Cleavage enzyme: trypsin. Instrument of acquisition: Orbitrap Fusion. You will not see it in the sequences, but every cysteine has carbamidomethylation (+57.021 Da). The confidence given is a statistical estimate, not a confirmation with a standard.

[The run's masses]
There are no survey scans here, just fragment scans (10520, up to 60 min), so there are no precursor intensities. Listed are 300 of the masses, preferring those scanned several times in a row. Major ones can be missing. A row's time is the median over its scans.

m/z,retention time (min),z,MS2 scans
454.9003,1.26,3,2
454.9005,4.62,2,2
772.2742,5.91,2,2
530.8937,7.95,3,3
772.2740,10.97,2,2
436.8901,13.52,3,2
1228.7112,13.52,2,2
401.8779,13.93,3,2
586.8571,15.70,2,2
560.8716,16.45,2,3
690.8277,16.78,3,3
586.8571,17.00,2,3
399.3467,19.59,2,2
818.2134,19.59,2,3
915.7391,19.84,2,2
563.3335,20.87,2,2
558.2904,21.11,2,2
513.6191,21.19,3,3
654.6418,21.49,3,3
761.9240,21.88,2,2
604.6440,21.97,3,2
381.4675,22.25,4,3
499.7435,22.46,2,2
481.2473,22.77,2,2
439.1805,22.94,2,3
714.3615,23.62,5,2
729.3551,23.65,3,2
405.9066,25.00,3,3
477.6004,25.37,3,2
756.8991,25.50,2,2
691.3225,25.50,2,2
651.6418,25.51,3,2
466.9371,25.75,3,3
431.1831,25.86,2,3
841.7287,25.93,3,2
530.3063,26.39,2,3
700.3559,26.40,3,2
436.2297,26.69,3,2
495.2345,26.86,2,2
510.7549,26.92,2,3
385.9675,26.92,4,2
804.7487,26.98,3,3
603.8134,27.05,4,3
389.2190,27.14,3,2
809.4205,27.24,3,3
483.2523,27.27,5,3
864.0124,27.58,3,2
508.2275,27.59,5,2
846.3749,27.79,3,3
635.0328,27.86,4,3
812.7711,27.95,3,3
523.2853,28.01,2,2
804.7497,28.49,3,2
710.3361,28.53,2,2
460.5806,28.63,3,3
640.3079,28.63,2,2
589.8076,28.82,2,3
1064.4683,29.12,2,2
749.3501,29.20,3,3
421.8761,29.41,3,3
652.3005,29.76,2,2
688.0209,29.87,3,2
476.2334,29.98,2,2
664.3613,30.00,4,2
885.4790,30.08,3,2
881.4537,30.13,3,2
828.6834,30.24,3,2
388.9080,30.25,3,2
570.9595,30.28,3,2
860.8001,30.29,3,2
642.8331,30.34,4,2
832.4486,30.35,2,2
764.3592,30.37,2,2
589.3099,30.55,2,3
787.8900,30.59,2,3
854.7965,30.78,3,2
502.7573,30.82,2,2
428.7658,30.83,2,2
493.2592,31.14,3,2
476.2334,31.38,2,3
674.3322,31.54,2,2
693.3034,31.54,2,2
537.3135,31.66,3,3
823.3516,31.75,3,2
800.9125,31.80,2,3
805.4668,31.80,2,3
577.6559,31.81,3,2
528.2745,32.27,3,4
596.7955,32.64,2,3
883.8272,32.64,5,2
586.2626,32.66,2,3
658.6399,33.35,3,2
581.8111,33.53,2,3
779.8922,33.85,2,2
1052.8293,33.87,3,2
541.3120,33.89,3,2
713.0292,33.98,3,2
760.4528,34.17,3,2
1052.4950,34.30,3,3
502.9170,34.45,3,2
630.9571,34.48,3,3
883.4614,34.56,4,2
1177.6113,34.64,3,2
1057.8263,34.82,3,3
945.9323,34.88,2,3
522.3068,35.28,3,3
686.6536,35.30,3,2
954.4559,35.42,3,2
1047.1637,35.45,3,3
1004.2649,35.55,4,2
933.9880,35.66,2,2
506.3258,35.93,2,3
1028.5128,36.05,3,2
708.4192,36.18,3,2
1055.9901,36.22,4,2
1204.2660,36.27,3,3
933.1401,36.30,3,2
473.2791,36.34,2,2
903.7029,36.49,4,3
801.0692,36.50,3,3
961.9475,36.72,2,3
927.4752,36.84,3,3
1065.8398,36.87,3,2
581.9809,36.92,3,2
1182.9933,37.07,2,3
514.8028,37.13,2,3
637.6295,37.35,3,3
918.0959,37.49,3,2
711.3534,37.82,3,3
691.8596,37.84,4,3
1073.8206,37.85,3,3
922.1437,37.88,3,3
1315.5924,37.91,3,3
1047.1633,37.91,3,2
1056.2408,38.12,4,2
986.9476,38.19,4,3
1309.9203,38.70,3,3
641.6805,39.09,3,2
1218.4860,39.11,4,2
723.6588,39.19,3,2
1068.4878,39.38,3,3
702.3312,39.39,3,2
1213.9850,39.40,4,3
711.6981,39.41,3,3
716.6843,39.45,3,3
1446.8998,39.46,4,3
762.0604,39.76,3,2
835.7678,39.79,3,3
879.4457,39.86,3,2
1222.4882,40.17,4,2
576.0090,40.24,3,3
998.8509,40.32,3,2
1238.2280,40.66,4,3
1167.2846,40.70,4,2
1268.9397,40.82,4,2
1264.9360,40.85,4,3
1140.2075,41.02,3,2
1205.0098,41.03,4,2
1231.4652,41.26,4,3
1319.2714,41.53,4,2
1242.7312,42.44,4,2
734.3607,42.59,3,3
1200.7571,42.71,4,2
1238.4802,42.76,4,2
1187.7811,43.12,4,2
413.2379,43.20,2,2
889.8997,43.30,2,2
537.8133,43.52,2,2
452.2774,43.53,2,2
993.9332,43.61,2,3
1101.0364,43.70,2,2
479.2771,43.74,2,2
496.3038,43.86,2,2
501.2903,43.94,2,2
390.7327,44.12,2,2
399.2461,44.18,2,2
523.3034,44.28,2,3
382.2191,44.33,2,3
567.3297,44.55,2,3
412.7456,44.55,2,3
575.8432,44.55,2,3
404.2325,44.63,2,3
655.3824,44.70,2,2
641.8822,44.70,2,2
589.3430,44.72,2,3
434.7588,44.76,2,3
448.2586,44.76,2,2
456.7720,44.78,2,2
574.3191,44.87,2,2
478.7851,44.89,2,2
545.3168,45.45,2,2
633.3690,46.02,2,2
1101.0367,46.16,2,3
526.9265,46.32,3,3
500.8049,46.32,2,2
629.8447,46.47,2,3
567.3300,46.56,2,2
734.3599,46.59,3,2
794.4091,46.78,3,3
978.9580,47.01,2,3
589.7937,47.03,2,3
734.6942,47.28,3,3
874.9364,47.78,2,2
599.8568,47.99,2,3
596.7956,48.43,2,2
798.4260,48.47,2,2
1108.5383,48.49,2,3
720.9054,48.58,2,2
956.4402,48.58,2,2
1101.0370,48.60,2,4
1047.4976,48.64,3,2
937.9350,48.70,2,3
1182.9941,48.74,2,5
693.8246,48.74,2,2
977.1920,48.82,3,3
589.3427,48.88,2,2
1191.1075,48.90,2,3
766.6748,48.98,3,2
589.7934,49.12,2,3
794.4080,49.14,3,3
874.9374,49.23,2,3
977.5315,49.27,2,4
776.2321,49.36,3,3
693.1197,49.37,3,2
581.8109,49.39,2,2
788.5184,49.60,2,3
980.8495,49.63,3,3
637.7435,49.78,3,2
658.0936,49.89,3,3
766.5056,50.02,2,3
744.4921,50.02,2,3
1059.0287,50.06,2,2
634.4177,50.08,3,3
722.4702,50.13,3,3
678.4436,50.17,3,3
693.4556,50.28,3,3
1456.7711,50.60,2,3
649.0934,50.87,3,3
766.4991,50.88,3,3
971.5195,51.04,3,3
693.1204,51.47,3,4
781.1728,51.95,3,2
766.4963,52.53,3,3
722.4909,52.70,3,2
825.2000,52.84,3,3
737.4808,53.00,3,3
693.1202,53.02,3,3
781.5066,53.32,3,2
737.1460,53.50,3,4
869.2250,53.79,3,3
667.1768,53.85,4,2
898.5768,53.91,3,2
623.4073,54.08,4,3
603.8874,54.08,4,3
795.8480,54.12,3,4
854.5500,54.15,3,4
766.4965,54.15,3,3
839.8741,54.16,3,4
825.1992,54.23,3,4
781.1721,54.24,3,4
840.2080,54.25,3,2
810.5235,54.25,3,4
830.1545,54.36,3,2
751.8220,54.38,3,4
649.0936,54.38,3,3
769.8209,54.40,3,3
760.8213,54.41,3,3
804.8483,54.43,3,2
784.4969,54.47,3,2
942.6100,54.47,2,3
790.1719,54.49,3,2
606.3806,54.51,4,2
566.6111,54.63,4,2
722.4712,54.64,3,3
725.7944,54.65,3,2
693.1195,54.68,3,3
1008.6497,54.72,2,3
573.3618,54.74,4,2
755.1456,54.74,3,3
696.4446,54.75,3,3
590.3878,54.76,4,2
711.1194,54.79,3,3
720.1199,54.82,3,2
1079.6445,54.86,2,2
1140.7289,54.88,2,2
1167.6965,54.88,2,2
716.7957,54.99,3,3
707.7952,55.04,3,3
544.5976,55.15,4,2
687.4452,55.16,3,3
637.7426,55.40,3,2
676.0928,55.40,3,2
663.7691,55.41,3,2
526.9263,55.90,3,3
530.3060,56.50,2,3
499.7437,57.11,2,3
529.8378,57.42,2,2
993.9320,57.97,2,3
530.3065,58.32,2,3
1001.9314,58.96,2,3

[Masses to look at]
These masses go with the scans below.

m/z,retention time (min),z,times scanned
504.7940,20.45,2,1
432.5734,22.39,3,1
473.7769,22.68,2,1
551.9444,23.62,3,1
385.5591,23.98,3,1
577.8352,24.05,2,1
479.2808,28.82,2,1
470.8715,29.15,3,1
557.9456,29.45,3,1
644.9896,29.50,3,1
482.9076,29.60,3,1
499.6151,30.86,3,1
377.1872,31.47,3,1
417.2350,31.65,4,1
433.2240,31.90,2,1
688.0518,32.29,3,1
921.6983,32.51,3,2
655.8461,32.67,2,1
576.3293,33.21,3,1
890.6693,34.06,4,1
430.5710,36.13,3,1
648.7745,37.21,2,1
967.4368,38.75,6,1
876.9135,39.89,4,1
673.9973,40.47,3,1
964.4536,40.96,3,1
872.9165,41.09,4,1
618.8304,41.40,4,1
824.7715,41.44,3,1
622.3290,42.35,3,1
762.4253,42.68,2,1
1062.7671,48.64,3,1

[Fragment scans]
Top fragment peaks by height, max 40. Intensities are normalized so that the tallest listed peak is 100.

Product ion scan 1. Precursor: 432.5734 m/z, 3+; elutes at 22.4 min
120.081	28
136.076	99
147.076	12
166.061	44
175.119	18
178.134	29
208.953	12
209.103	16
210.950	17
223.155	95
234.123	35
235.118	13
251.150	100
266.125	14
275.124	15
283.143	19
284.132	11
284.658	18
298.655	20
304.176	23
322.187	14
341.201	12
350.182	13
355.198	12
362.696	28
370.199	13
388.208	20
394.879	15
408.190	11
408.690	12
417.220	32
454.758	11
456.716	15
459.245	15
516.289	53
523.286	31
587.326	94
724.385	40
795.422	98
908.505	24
Peptide call: LHHIAHAVQNR - firm
Annotation:
175.119: y1
209.103: internal AH
223.155: a2
251.150: b2
275.124: internal HH
322.187: internal HIA
355.198: b6(2+)
362.696: y6(2+)
370.199: b3-18
388.208: b3
394.879: y10(3+)
417.220: y3
454.758: y8(2+)
459.245: internal HHIA
516.289: y4
523.286: y9(2+)
587.326: y5
724.385: y6
795.422: y7
908.505: y8

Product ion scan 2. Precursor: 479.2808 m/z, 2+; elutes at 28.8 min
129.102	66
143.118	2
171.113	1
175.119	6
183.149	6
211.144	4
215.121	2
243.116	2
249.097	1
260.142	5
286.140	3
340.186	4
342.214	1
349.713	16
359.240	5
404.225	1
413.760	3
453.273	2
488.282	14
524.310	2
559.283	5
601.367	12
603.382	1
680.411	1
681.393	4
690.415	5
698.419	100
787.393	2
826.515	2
Peptide call: MKPLELAR - firm
Annotation:
175.119: y1
183.149: internal PL-28
211.144: internal PL
243.116: b2-17
260.142: b2
340.186: internal PLE
342.214: y3-17
349.713: y6(2+)
359.240: y3
413.760: y7(2+)
453.273: internal PLEL
488.282: y4
524.310: internal PLELA
601.367: y5
680.411: y6-18
681.393: y6-17
698.419: y6
826.515: y7

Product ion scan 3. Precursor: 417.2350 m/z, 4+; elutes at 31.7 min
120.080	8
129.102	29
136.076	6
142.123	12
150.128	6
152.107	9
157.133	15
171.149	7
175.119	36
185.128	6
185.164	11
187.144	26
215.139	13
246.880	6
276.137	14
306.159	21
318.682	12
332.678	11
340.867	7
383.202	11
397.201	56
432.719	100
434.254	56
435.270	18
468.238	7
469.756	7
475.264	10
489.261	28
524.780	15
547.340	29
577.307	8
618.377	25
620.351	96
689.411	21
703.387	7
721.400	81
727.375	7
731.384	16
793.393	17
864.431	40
Peptide call: HGRAEIEALAALKMR - firm
Annotation:
157.133: internal AL-28
175.119: y1
185.128: internal AL
276.137: b5(2+)
306.159: y2
332.678: b6(2+)
397.201: b7(2+)
432.719: b8(2+)
434.254: y3
489.261: b9(2+)
524.780: b10(2+)
547.340: y4
618.377: y5
689.411: y6
793.393: b7
864.431: b8

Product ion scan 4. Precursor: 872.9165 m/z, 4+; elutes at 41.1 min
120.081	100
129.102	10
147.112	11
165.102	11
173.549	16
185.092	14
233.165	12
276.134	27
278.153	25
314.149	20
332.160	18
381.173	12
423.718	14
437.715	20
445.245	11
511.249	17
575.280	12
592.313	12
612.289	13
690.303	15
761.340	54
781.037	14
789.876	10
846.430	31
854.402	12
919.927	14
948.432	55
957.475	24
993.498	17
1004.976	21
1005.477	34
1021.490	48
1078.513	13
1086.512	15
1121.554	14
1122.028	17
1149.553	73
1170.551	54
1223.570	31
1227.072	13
Peptide call: FRCPEALFQPSFLGMEANGIHETTYNSIMK - firm
Annotation:
120.081: imm. F
129.102: y1-18
147.112: y1
185.092: internal PS
276.134: internal FQ
278.153: y2
314.149: internal PSF-18
332.160: internal PSF
381.173: b6(2+)
437.715: b7(2+)
445.245: internal PSFL
511.249: b8(2+)
575.280: b9(2+)
592.313: y5
612.289: y10(2+)
690.303: b5
761.340: b6
789.876: y14(2+)
854.402: y15(2+)
919.927: y16(2+)
948.432: y17(2+)
957.475: y8
993.498: a8
1004.976: y18(2+)
1005.477: y18(2+) isotope
1021.490: b8
1078.513: y19(2+)
1086.512: y9
1121.554: a9
1122.028: y20(2+)
1149.553: b9
1170.551: y21(2+)
1223.570: y10

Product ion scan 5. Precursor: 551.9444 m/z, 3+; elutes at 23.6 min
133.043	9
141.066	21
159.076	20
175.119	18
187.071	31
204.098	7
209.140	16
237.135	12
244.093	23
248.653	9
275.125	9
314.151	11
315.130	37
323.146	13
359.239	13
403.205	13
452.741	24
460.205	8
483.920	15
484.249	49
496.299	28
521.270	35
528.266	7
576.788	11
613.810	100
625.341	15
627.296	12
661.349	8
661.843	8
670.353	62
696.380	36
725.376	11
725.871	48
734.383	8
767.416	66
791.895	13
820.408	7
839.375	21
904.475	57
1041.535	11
Peptide call: ADQLGQHHAAEHALR - firm
Annotation:
159.076: a2
175.119: y1
187.071: b2
244.093: internal DQ
248.653: y4(2+)
275.125: internal HH
315.130: b3
323.146: internal GQH
359.239: y3
452.741: y8(2+)
460.205: internal GQHH
496.299: y4
521.270: y9(2+)
528.266: y14(3+)
576.788: y10-17(2+)
613.810: y11(2+)
625.341: y5
661.349: y12-18(2+)
661.843: y12-17(2+)
670.353: y12(2+)
696.380: y6
725.376: y13-18(2+)
725.871: y13-17(2+)
734.383: y13(2+)
767.416: y7
791.895: y14(2+)
904.475: y8
1041.535: y9

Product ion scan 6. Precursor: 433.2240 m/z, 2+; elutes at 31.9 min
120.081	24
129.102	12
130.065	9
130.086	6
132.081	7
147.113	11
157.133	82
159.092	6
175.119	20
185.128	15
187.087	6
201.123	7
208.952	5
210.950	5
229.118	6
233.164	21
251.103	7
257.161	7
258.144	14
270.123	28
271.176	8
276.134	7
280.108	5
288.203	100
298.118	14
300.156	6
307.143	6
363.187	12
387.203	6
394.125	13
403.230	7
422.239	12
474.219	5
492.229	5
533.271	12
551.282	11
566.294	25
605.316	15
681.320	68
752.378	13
Peptide call: ALDYDLR - firm
Annotation:
157.133: a2
175.119: y1
185.128: b2
201.123: internal LD-28
229.118: internal LD
271.176: y2-17
288.203: y2
300.156: b3
394.125: internal DYD
403.230: y3
566.294: y4
681.320: y5

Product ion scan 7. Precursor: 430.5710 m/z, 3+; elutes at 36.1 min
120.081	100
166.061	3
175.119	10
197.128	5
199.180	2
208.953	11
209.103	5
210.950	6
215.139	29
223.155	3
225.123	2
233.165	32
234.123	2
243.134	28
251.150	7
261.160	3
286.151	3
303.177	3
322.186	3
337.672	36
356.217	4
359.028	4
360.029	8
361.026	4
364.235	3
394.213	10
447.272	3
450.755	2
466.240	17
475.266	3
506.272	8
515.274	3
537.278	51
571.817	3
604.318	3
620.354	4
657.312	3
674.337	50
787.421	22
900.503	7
Peptide call: FLEILHAYQR - firm
Annotation:
120.081: imm. F
175.119: y1
209.103: internal HA
215.139: internal LE-28
223.155: internal LH-28
225.123: internal LE-18
233.165: a2
243.134: internal LE
251.150: internal LH
261.160: b2
286.151: y2-17
303.177: y2
322.186: internal LHA
337.672: y5(2+)
356.217: internal LEI
364.235: internal ILH
394.213: y6(2+)
450.755: y7(2+)
466.240: y3
506.272: y8-18(2+)
515.274: y8(2+)
537.278: y4
571.817: y9(2+)
657.312: y5-17
674.337: y5
787.421: y6
900.503: y7

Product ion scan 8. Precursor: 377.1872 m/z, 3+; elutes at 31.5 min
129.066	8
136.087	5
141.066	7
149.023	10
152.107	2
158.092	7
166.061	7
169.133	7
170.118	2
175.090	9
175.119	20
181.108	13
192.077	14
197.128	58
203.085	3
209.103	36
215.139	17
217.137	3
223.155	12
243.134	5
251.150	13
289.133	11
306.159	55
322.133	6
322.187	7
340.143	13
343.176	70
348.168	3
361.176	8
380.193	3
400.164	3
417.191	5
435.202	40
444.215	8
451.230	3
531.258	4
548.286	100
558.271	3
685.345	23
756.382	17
Peptide call: ELMAHLEMR - firm
Annotation:
158.092: y1-17
175.090: internal MA-28
175.119: y1
181.108: internal AH-28
203.085: internal MA
209.103: internal AH
215.139: a2
223.155: internal HL-28
243.134: b2
251.150: internal HL
289.133: y2-17
306.159: y2
322.187: internal AHL
340.143: internal MAH
343.176: y5(2+)
380.193: internal HLE
417.191: y3-18
435.202: y3
444.215: y7(2+)
451.230: internal AHLE
531.258: y4-17
548.286: y4
685.345: y5
756.382: y6

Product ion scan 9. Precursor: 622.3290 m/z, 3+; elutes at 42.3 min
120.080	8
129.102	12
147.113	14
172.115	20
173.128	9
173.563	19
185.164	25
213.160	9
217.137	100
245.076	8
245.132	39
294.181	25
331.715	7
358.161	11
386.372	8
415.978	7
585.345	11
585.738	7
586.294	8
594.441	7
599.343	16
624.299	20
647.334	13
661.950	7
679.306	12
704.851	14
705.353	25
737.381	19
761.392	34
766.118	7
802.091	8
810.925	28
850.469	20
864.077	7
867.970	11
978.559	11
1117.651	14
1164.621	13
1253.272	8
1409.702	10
Peptide call: MLVLDEADKLLSQDFK - firm
Annotation:
120.080: imm. F
129.102: y1-18
147.113: y1
185.164: internal LV-28
213.160: internal LV
217.137: a2
245.076: internal DE
245.132: b2
294.181: y2
358.161: internal LDE
624.299: y5
647.334: y11(2+)
704.851: y12(2+)
737.381: y6
761.392: y13(2+)
810.925: y14(2+)
850.469: y7
978.559: y8
1164.621: y10

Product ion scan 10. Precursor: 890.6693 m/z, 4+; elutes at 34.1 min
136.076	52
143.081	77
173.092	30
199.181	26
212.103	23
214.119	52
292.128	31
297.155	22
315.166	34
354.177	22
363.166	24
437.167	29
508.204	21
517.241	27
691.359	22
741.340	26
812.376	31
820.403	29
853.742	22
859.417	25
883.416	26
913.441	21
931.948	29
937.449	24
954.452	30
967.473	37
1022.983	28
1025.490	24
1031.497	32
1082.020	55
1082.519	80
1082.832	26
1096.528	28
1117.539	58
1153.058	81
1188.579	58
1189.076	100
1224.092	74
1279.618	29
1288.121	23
Peptide call: AAATGYDTAYQAAAATQAAAHAHAHAAAAAASAYDASK - firm
Annotation:
136.076: imm. Y
143.081: b2
173.092: internal AT
214.119: b3
292.128: internal YQ
297.155: b4-18
315.166: b4
354.177: b5-18
363.166: internal AYQ
437.167: internal TGYD
517.241: b6-18
741.340: y7
812.376: y8
883.416: y9
913.441: y29(3+)
931.948: y20(2+)
954.452: y10
967.473: y21(2+)
1022.983: y22-17(2+)
1025.490: y11
1031.497: y22(2+)
1082.020: y23(2+)
1082.519: y23(2+) isotope
1096.528: y12
1117.539: y24(2+)
1153.058: y25(2+)
1188.579: y26(2+)
1189.076: y26(2+) isotope
1224.092: y27(2+)
1279.618: y28-17(2+)
1288.121: y28(2+)

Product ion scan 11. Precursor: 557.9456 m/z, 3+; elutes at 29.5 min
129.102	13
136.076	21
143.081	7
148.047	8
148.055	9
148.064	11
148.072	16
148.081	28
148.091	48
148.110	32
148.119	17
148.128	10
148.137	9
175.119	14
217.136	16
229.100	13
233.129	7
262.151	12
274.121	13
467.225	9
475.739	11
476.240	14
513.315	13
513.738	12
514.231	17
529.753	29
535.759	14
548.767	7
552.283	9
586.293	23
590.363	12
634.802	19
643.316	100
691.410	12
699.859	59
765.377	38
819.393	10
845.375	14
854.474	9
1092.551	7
Peptide call: AAMLNLGRPNENESR - firm
Annotation:
143.081: b2
175.119: y1
262.151: y2
274.121: b3
529.753: y9(2+)
586.293: y10(2+)
634.802: y11-17(2+)
643.316: y11(2+)
699.859: y12(2+)
765.377: y13(2+)
845.375: y7
Probable co-eluting peptide: KLSEMTEYTSSLKR/3 at m/z 558.29, with y5 590.363, y6 691.410, b7 819.393, y7 854.474

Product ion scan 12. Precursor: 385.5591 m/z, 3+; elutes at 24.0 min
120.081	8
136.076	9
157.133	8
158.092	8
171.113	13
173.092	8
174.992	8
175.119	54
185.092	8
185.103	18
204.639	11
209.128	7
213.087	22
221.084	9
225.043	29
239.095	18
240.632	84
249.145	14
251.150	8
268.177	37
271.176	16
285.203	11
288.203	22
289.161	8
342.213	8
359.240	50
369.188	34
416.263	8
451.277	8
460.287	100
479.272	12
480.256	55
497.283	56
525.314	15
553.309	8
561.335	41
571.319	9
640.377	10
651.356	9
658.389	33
Peptide call: KRPDPTTAIR - firm
Annotation:
158.092: y1-17
173.092: internal TA
175.119: y1
185.092: internal PD-28
213.087: internal PD
240.632: b4-17(2+)
249.145: b4(2+)
268.177: b2-17
271.176: y2-17
285.203: b2
288.203: y2
289.161: b5-17(2+)
342.213: y3-17
359.240: y3
369.188: internal RPD
460.287: y4
479.272: b4-18
480.256: b4-17
497.283: b4
561.335: y5
640.377: y6-18
658.389: y6

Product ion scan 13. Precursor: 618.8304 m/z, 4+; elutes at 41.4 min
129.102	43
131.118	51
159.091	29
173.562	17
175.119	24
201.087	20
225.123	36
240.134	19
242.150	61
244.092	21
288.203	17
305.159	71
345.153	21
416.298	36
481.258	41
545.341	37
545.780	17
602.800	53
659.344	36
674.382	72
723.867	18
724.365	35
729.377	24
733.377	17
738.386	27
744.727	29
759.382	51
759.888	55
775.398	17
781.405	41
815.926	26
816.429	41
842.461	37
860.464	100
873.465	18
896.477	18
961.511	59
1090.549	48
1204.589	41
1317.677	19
Peptide call: LQETEKIIAELNETWEEKLR - firm
Annotation:
159.091: imm. W
175.119: y1
201.087: internal AE
225.123: b2-17
242.150: b2
244.092: internal NE
288.203: y2
416.298: y3
481.258: y7(2+)
545.341: y4
545.780: y8(2+)
602.800: y9(2+)
659.344: y10(2+)
674.382: y5
723.867: y11(2+)
729.377: b6
759.382: y12(2+)
759.888: y12(2+) isotope
815.926: y13(2+)
816.429: y13(2+) isotope
842.461: b7
860.464: y6
961.511: y7
1090.549: y8
1204.589: y9
1317.677: y10

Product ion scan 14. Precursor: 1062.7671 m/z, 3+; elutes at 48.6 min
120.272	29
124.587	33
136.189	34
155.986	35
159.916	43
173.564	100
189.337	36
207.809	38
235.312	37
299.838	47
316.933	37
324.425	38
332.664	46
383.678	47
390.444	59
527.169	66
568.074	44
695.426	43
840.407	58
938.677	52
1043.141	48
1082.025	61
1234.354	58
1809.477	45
Peptide call: no peptide assigned

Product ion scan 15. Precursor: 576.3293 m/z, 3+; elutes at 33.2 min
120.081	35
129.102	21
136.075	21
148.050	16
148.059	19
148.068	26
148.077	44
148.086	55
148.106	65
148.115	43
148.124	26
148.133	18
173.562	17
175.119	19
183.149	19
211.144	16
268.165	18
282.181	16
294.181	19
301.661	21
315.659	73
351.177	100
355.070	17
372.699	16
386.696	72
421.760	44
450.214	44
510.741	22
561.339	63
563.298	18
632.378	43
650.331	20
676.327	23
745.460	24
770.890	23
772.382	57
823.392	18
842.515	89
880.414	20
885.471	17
Peptide call: HLHNQAAIPLAPAVFK - firm
Annotation:
120.081: imm. F
129.102: y1-18
183.149: internal IP-28
211.144: internal IP
268.165: internal PAV
282.181: internal AIP
294.181: y2
315.659: b5(2+)
351.177: b6(2+)
386.696: b7(2+)
421.760: y8(2+)
561.339: y5
632.378: y6
745.460: y7
772.382: b7
842.515: y8
885.471: b8

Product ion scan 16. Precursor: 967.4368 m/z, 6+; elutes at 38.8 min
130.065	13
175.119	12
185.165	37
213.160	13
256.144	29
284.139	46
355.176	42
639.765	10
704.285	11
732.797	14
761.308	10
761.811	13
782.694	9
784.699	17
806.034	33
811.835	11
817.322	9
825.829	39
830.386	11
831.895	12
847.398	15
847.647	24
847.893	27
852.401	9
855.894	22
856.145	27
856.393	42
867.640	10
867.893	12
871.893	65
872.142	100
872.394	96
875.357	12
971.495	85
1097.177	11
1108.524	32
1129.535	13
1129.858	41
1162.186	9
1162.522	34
Peptide call: not identified

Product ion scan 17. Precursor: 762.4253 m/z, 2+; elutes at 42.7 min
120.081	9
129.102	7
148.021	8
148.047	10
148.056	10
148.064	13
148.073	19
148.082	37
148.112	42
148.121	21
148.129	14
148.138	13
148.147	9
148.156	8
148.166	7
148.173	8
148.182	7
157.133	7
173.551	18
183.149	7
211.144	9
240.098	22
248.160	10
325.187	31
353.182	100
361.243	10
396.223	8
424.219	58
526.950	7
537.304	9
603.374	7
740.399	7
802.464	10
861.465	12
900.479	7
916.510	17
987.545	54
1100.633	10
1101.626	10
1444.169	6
Peptide call: (pyro)-QQIAIANAQELLTK - firm
Annotation:
129.102: y1-18
240.098: b2
248.160: y2
325.187: a3
353.182: b3
361.243: y3
396.223: a4
424.219: b4
537.304: b5
603.374: y5
802.464: y7
916.510: y8
987.545: y9
1100.633: y10

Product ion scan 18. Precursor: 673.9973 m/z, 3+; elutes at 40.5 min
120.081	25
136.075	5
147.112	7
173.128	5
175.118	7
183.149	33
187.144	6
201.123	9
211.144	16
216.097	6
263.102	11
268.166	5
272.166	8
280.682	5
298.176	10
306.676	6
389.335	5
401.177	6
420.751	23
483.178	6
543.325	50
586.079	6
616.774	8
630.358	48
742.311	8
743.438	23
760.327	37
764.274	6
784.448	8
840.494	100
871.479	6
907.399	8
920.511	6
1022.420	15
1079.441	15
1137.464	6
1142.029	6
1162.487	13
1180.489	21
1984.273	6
Peptide call: ERDPFDFDGTPLSPIASR - firm
Annotation:
120.081: imm. F
173.128: internal LS-28
175.118: y1
183.149: internal PL-28
201.123: internal LS
211.144: internal PL
263.102: internal FD
272.166: y5(2+)
298.176: internal PLS
306.676: y6-18(2+)
401.177: b3
420.751: y8(2+)
543.325: y5
630.358: y6
742.311: b6-18
743.438: y7
760.327: b6
840.494: y8
907.399: b7
1022.420: b8
1079.441: b9
1162.487: b10-18
1180.489: b10

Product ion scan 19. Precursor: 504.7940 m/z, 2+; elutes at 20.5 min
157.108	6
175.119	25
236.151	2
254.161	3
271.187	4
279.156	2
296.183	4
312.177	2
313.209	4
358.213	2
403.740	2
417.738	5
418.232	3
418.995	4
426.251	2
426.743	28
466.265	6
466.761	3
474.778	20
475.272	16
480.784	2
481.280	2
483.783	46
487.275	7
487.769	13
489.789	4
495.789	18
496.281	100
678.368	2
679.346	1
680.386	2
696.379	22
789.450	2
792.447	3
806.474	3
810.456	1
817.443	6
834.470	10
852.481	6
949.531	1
Peptide call: RRPLSSHR - good
Annotation:
157.108: y1-18
175.119: y1
254.161: internal RP
296.183: b2-17
312.177: y2
313.209: b2
417.738: b7(2+)
418.232: y7-17(2+)
426.743: y7(2+)
495.789: p-18(2+)
496.281: p-17(2+)
678.368: y6-18
679.346: y6-17
680.386: b6-17
696.379: y6
806.474: a7
817.443: b7-17
834.470: b7
852.481: y7

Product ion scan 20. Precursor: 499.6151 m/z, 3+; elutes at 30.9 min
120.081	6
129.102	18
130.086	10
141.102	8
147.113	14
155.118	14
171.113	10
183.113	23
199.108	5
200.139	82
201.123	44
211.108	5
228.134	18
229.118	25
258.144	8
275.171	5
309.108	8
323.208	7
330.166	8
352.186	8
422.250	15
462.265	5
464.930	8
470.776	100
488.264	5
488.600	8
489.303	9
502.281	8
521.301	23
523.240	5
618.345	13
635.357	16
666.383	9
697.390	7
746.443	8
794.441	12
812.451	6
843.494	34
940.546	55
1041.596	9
Peptide call: NLDITPPKETLQK - firm
Annotation:
129.102: y1-18
130.086: y1-17
147.113: y1
171.113: internal TP-28
199.108: internal TP
200.139: a2
201.123: internal LD-28
211.108: b2-17
228.134: b2
229.118: internal LD
258.144: y2-17
275.171: y2
323.208: internal PPK
330.166: internal DIT
422.250: y7(2+)
462.265: y8-17(2+)
470.776: y8(2+)
489.303: y4
521.301: y9(2+)
618.345: y5
635.357: y11(2+)
666.383: internal PPKETL
697.390: internal PKETLQ
746.443: y6
843.494: y7
940.546: y8
1041.596: y9

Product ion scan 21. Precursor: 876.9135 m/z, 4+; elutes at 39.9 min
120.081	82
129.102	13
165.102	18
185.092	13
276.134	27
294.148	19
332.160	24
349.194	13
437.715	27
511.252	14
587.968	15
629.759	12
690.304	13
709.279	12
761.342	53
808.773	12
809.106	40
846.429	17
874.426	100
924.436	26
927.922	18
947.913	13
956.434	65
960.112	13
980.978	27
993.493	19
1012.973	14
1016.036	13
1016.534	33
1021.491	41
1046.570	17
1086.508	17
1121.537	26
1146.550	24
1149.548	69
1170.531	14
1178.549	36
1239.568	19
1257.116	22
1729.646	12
Relative to scan 4, the neutral mass is about 15.99 Da heavier. Recurring here: that scan's b5, b6, b7(2+), b8, b8(2+) and b9. Moved by the same mass, divided by the ion's charge: that scan's y2 to 294.148, y10 to 1239.568, y16(2+) to 927.922, y17(2+) to 956.434, y18(2+) to 1012.973.
Peptide call: FRCPEALFQPSFLGMEANGIHETTYNSIM(ox)K - good
Annotation:
120.081: imm. F
129.102: y1-18
185.092: internal PS
276.134: internal FQ
294.148: y2
332.160: internal PSF
437.715: b7(2+)
511.252: b8(2+)
690.304: b5
761.342: b6
846.429: a7
874.426: b7
924.436: y17-64(2+)
927.922: y16(2+)
947.913: y17-17(2+)
956.434: y17(2+)
980.978: y18-64(2+)
993.493: a8
1012.973: y18(2+)
1021.491: b8
1086.508: y19(2+)
1146.550: y21-64(2+)
1149.548: b9
1178.549: y21(2+)
1239.568: y10

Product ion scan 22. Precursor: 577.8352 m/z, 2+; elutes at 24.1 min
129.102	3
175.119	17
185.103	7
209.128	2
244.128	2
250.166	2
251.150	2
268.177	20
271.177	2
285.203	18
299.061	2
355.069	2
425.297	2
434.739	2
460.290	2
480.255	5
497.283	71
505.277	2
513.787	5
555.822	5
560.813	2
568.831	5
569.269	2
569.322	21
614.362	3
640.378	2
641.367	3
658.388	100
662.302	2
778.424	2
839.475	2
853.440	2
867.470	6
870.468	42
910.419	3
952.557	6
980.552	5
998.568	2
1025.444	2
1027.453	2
Same neutral mass as scan 12, at another charge and at about the same time. The peaks in common include that scan's b2, b4, y1, y4 and y6.
Peptide call: KRPDPTTAIR - firm
Annotation:
175.119: y1
268.177: b2-17
271.177: y2-17
285.203: b2
460.290: y4
480.255: b4-17
497.283: b4
505.277: y9-17(2+)
513.787: y9(2+)
568.831: p-18(2+)
569.322: p-17(2+)
640.378: y6-18
641.367: y6-17
658.388: y6
778.424: b7-18
839.475: a8
853.440: y8-17
867.470: b8
870.468: y8
952.557: a9
980.552: b9

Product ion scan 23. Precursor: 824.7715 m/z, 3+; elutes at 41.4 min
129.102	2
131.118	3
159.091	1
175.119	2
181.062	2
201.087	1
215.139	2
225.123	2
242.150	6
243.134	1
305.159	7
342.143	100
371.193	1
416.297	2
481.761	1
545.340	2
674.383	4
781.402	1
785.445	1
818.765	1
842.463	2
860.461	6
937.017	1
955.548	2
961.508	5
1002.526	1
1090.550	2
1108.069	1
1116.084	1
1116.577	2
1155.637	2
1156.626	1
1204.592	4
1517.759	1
The same neutral mass as scan 13, in a different charge state and at about the same time. Shared peaks include that scan's y1, y3, y4, y5, y6, y7, y8 and y9.
Peptide call: LQETEKIIAELNETWEEKLR - firm
Annotation:
159.091: imm. W
175.119: y1
225.123: b2-17
242.150: b2
371.193: b3
416.297: y3
545.340: y4
674.383: y5
818.765: p-18(3+)
842.463: b7
860.461: y6
955.548: b8
961.508: y7
1090.550: y8
1116.084: y18(2+)
1116.577: y18(2+) isotope
1204.592: y9
1517.759: y12

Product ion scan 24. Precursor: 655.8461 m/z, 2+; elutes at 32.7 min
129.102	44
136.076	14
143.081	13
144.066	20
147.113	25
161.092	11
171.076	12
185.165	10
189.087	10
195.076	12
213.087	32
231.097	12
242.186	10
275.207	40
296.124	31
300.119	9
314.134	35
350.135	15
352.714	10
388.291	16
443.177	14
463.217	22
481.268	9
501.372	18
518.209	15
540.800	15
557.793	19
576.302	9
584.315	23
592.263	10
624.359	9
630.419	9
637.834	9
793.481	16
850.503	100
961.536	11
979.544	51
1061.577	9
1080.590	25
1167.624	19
Peptide call: (ac)-TSTEGYELIKK - firm
Annotation:
129.102: y1-18
136.076: imm. Y
144.066: b1
147.113: y1
161.092: internal ST-28
171.076: internal ST-18
189.087: internal ST
213.087: b2-18
231.097: b2
242.186: internal IK
275.207: y2
314.134: b3-18
350.135: internal EGY
388.291: y3
443.177: b4-18
463.217: internal GYEL
481.268: y8-18(2+)
501.372: y4
518.209: b5
540.800: y9(2+)
584.315: y10(2+)
630.419: y5
793.481: y6
850.503: y7
961.536: y8-18
979.544: y8
1080.590: y9
1167.624: y10

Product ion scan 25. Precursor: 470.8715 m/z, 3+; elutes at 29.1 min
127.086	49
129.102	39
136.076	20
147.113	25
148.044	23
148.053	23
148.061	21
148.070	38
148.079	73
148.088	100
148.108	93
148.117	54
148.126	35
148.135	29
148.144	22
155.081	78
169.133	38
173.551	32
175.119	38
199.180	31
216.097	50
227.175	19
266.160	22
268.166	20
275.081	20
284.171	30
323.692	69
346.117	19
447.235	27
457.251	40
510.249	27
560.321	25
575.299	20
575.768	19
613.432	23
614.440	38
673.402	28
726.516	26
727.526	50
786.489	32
Peptide call: unidentified

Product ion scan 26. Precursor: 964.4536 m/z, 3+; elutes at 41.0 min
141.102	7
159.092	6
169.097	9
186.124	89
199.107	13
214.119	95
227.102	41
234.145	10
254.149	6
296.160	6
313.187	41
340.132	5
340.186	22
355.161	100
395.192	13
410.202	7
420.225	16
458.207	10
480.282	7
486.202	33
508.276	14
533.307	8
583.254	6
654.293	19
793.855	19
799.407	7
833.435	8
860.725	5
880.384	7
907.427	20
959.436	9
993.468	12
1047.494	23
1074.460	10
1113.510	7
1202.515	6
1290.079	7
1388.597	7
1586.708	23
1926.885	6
Peptide call: NVVPEQMPAPELPTWQDCHELWSK - firm
Annotation:
141.102: internal PA-28
159.092: imm. W
169.097: internal PA
186.124: a2
199.107: internal PT
214.119: b2
227.102: internal PE
234.145: y2
296.160: b3-17
313.187: b3
340.186: internal PEL
355.161: internal PEQ
395.192: internal PAPE
420.225: y3
486.202: internal PEQM
508.276: internal PAPEL
533.307: y4
583.254: internal PEQMP
654.293: internal PEQMPA
793.855: y12(2+)
799.407: y6
959.436: y7
1047.494: y17(2+)
1074.460: y8
1202.515: y9
1290.079: y21(2+)
1388.597: y10
1586.708: y12

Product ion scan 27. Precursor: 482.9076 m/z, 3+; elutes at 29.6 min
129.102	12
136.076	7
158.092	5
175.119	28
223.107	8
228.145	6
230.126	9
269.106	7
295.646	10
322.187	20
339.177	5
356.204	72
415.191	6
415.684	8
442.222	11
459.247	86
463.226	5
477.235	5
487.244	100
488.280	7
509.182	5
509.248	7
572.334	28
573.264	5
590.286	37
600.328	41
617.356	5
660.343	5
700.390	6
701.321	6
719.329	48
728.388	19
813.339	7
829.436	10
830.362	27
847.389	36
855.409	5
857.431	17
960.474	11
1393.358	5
Peptide call: RAQMLQEMHFR - firm
Annotation:
158.092: y1-17
175.119: y1
228.145: b2
230.126: y3(2+)
269.106: internal MH
295.646: y4(2+)
322.187: y2
339.177: b3-17
356.204: b3
415.191: y6-18(2+)
415.684: y6-17(2+)
442.222: y3-17
459.247: y3
477.235: p-17(3+)
487.244: b4
572.334: a5
573.264: y4-17
590.286: y4
600.328: b5
700.390: a6
701.321: y5-18
719.329: y5
728.388: b6
829.436: a7
830.362: y6-17
847.389: y6
857.431: b7
960.474: y7

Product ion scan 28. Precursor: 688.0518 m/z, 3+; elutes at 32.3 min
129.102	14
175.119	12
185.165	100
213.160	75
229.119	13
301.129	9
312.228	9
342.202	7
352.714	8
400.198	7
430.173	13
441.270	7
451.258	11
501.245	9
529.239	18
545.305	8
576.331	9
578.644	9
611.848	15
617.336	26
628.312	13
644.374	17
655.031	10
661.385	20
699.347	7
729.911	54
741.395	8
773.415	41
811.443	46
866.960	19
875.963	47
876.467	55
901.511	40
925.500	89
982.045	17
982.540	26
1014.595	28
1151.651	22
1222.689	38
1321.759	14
Peptide call: VLVEYHVAHLKEVEQLR - firm
Annotation:
175.119: y1
185.165: a2
213.160: b2
229.119: internal VE
301.129: internal YH
312.228: b3
342.202: internal LVE
400.198: internal YHV
430.173: internal EYH
441.270: b4
451.258: y7(2+)
529.239: internal VEYH
545.305: y4
576.331: y9(2+)
611.848: y10(2+)
617.336: y15(3+)
644.374: y5
655.031: y16(3+)
661.385: y11(2+)
729.911: y12(2+)
741.395: b6
773.415: y6
811.443: y13(2+)
866.960: y14-18(2+)
875.963: y14(2+)
876.467: y14(2+) isotope
901.511: y7
925.500: y15(2+)
982.045: y16(2+)
982.540: y16(2+) isotope
1014.595: y8
1151.651: y9
1222.689: y10
1321.759: y11

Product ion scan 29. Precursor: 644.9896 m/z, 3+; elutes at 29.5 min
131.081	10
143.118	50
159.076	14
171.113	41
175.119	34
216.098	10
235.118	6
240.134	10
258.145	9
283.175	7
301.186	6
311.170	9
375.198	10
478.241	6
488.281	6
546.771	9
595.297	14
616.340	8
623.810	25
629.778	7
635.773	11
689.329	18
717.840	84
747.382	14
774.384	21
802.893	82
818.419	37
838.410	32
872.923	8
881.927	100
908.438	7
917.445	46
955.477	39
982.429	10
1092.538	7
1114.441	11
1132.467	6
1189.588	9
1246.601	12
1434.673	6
Peptide call: VASAGLGMGPHHAMQIAER - firm
Annotation:
131.081: internal AS-28
143.118: a2
159.076: internal AS
171.113: b2
175.119: y1
216.098: internal SAG
235.118: internal PH
240.134: b3-18
258.145: b3
311.170: b4-18
375.198: y3
478.241: y8(2+)
488.281: y4
546.771: y9(2+)
595.297: y10(2+)
616.340: y5
623.810: y11(2+)
689.329: y12(2+)
717.840: y13(2+)
747.382: y6
774.384: y14(2+)
802.893: y15(2+)
818.419: y7
838.410: y16(2+)
872.923: y17-18(2+)
881.927: y17(2+)
908.438: y18-18(2+)
917.445: y18(2+)
955.477: y8
1092.538: y9
1189.588: y10
1246.601: y11
1434.673: y13

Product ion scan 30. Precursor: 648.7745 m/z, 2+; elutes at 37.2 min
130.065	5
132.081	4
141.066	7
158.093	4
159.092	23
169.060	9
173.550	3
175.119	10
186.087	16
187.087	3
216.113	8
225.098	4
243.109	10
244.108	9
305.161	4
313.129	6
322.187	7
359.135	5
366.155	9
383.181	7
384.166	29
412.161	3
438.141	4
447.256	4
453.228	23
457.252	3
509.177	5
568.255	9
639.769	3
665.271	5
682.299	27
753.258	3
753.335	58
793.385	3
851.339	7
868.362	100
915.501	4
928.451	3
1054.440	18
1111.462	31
Peptide call: ANGWDANDMFR - firm
Annotation:
158.093: a2
159.092: imm. W
169.060: b2-17
175.119: y1
186.087: b2
216.113: internal GW-28
225.098: b3-18
243.109: b3
244.108: internal GW
305.161: y2-17
322.187: y2
359.135: internal GWD
412.161: b4-17
453.228: y3
568.255: y4
639.769: p-18(2+)
665.271: y5-17
682.299: y5
753.335: y6
851.339: y7-17
868.362: y7
1054.440: y8
1111.462: y9

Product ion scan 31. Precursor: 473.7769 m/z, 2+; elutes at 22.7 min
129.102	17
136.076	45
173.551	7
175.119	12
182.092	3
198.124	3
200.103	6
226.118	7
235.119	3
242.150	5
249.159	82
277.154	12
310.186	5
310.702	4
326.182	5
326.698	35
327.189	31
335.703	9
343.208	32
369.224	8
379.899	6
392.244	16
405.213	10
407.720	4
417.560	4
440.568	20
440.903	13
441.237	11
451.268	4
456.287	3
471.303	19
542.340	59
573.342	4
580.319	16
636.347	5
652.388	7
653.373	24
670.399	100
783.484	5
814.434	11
Peptide call: YIQAKPAR - firm
Annotation:
136.076: imm. Y
175.119: y1
200.103: internal QA
242.150: internal IQ
249.159: a2
277.154: b2
326.182: y3-17
327.189: y6-17(2+)
335.703: y6(2+)
343.208: y3
392.244: y7(2+)
405.213: b3
471.303: y4
542.340: y5
653.373: y6-17
670.399: y6
783.484: y7

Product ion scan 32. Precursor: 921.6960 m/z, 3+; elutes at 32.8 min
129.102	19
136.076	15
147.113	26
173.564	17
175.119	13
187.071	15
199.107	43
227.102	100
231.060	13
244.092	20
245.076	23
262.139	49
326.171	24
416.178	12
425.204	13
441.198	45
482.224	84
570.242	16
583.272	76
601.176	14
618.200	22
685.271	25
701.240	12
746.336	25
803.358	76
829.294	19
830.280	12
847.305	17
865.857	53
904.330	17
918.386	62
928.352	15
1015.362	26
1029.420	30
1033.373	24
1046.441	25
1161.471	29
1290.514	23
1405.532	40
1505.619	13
Peptide call: DDSGNETGAGEPEVDEDQN(deam)GYTGYDK - firm
Annotation:
129.102: y1-18
136.076: imm. Y
147.113: y1
187.071: internal GE
199.107: internal EP-28
227.102: internal EP
231.060: b2
244.092: internal NE
245.076: internal DE
262.139: y2
326.171: internal PEV
425.204: y3
441.198: internal PEVD
482.224: y4
570.242: internal PEVDE
583.272: y5
601.176: b6-17
618.200: b6
685.271: internal PEVDED
701.240: b7-18
746.336: y6
803.358: y7
829.294: b9-18
830.280: b9-17
847.305: b9
865.857: y15(2+)
904.330: b10
918.386: y8
1015.362: b11-18
1029.420: y9-17
1033.373: b11
1046.441: y9
1161.471: y10
1290.514: y11
1405.532: y12

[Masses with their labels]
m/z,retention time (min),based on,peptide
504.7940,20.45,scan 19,RRPLSSHR
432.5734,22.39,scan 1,LHHIAHAVQNR
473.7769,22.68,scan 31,YIQAKPAR
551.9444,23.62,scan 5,ADQLGQHHAAEHALR
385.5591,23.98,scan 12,KRPDPTTAIR
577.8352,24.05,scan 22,KRPDPTTAIR
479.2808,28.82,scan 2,MKPLELAR
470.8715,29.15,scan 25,unassigned
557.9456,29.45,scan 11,AAMLNLGRPNENESR
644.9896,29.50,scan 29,VASAGLGMGPHHAMQIAER
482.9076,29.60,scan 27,RAQMLQEMHFR
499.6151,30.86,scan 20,NLDITPPKETLQK
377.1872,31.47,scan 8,ELMAHLEMR
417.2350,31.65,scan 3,HGRAEIEALAALKMR
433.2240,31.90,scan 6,ALDYDLR
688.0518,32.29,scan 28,VLVEYHVAHLKEVEQLR
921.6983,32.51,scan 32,DDSGNETGAGEPEVDEDQN(deam)GYTGYDK
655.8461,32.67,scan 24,(ac)-TSTEGYELIKK
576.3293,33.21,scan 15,HLHNQAAIPLAPAVFK
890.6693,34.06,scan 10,AAATGYDTAYQAAAATQAAAHAHAHAAAAAASAYDASK
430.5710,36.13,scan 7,FLEILHAYQR
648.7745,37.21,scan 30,ANGWDANDMFR
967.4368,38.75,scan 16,unassigned
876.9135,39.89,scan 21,FRCPEALFQPSFLGMEANGIHETTYNSIM(ox)K
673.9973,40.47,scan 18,ERDPFDFDGTPLSPIASR
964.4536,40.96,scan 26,NVVPEQMPAPELPTWQDCHELWSK
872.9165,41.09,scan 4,FRCPEALFQPSFLGMEANGIHETTYNSIMK
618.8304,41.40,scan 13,LQETEKIIAELNETWEEKLR
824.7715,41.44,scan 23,LQETEKIIAELNETWEEKLR
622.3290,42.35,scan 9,MLVLDEADKLLSQDFK
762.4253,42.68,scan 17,(pyro)-QQIAIANAQELLTK
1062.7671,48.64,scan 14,unassigned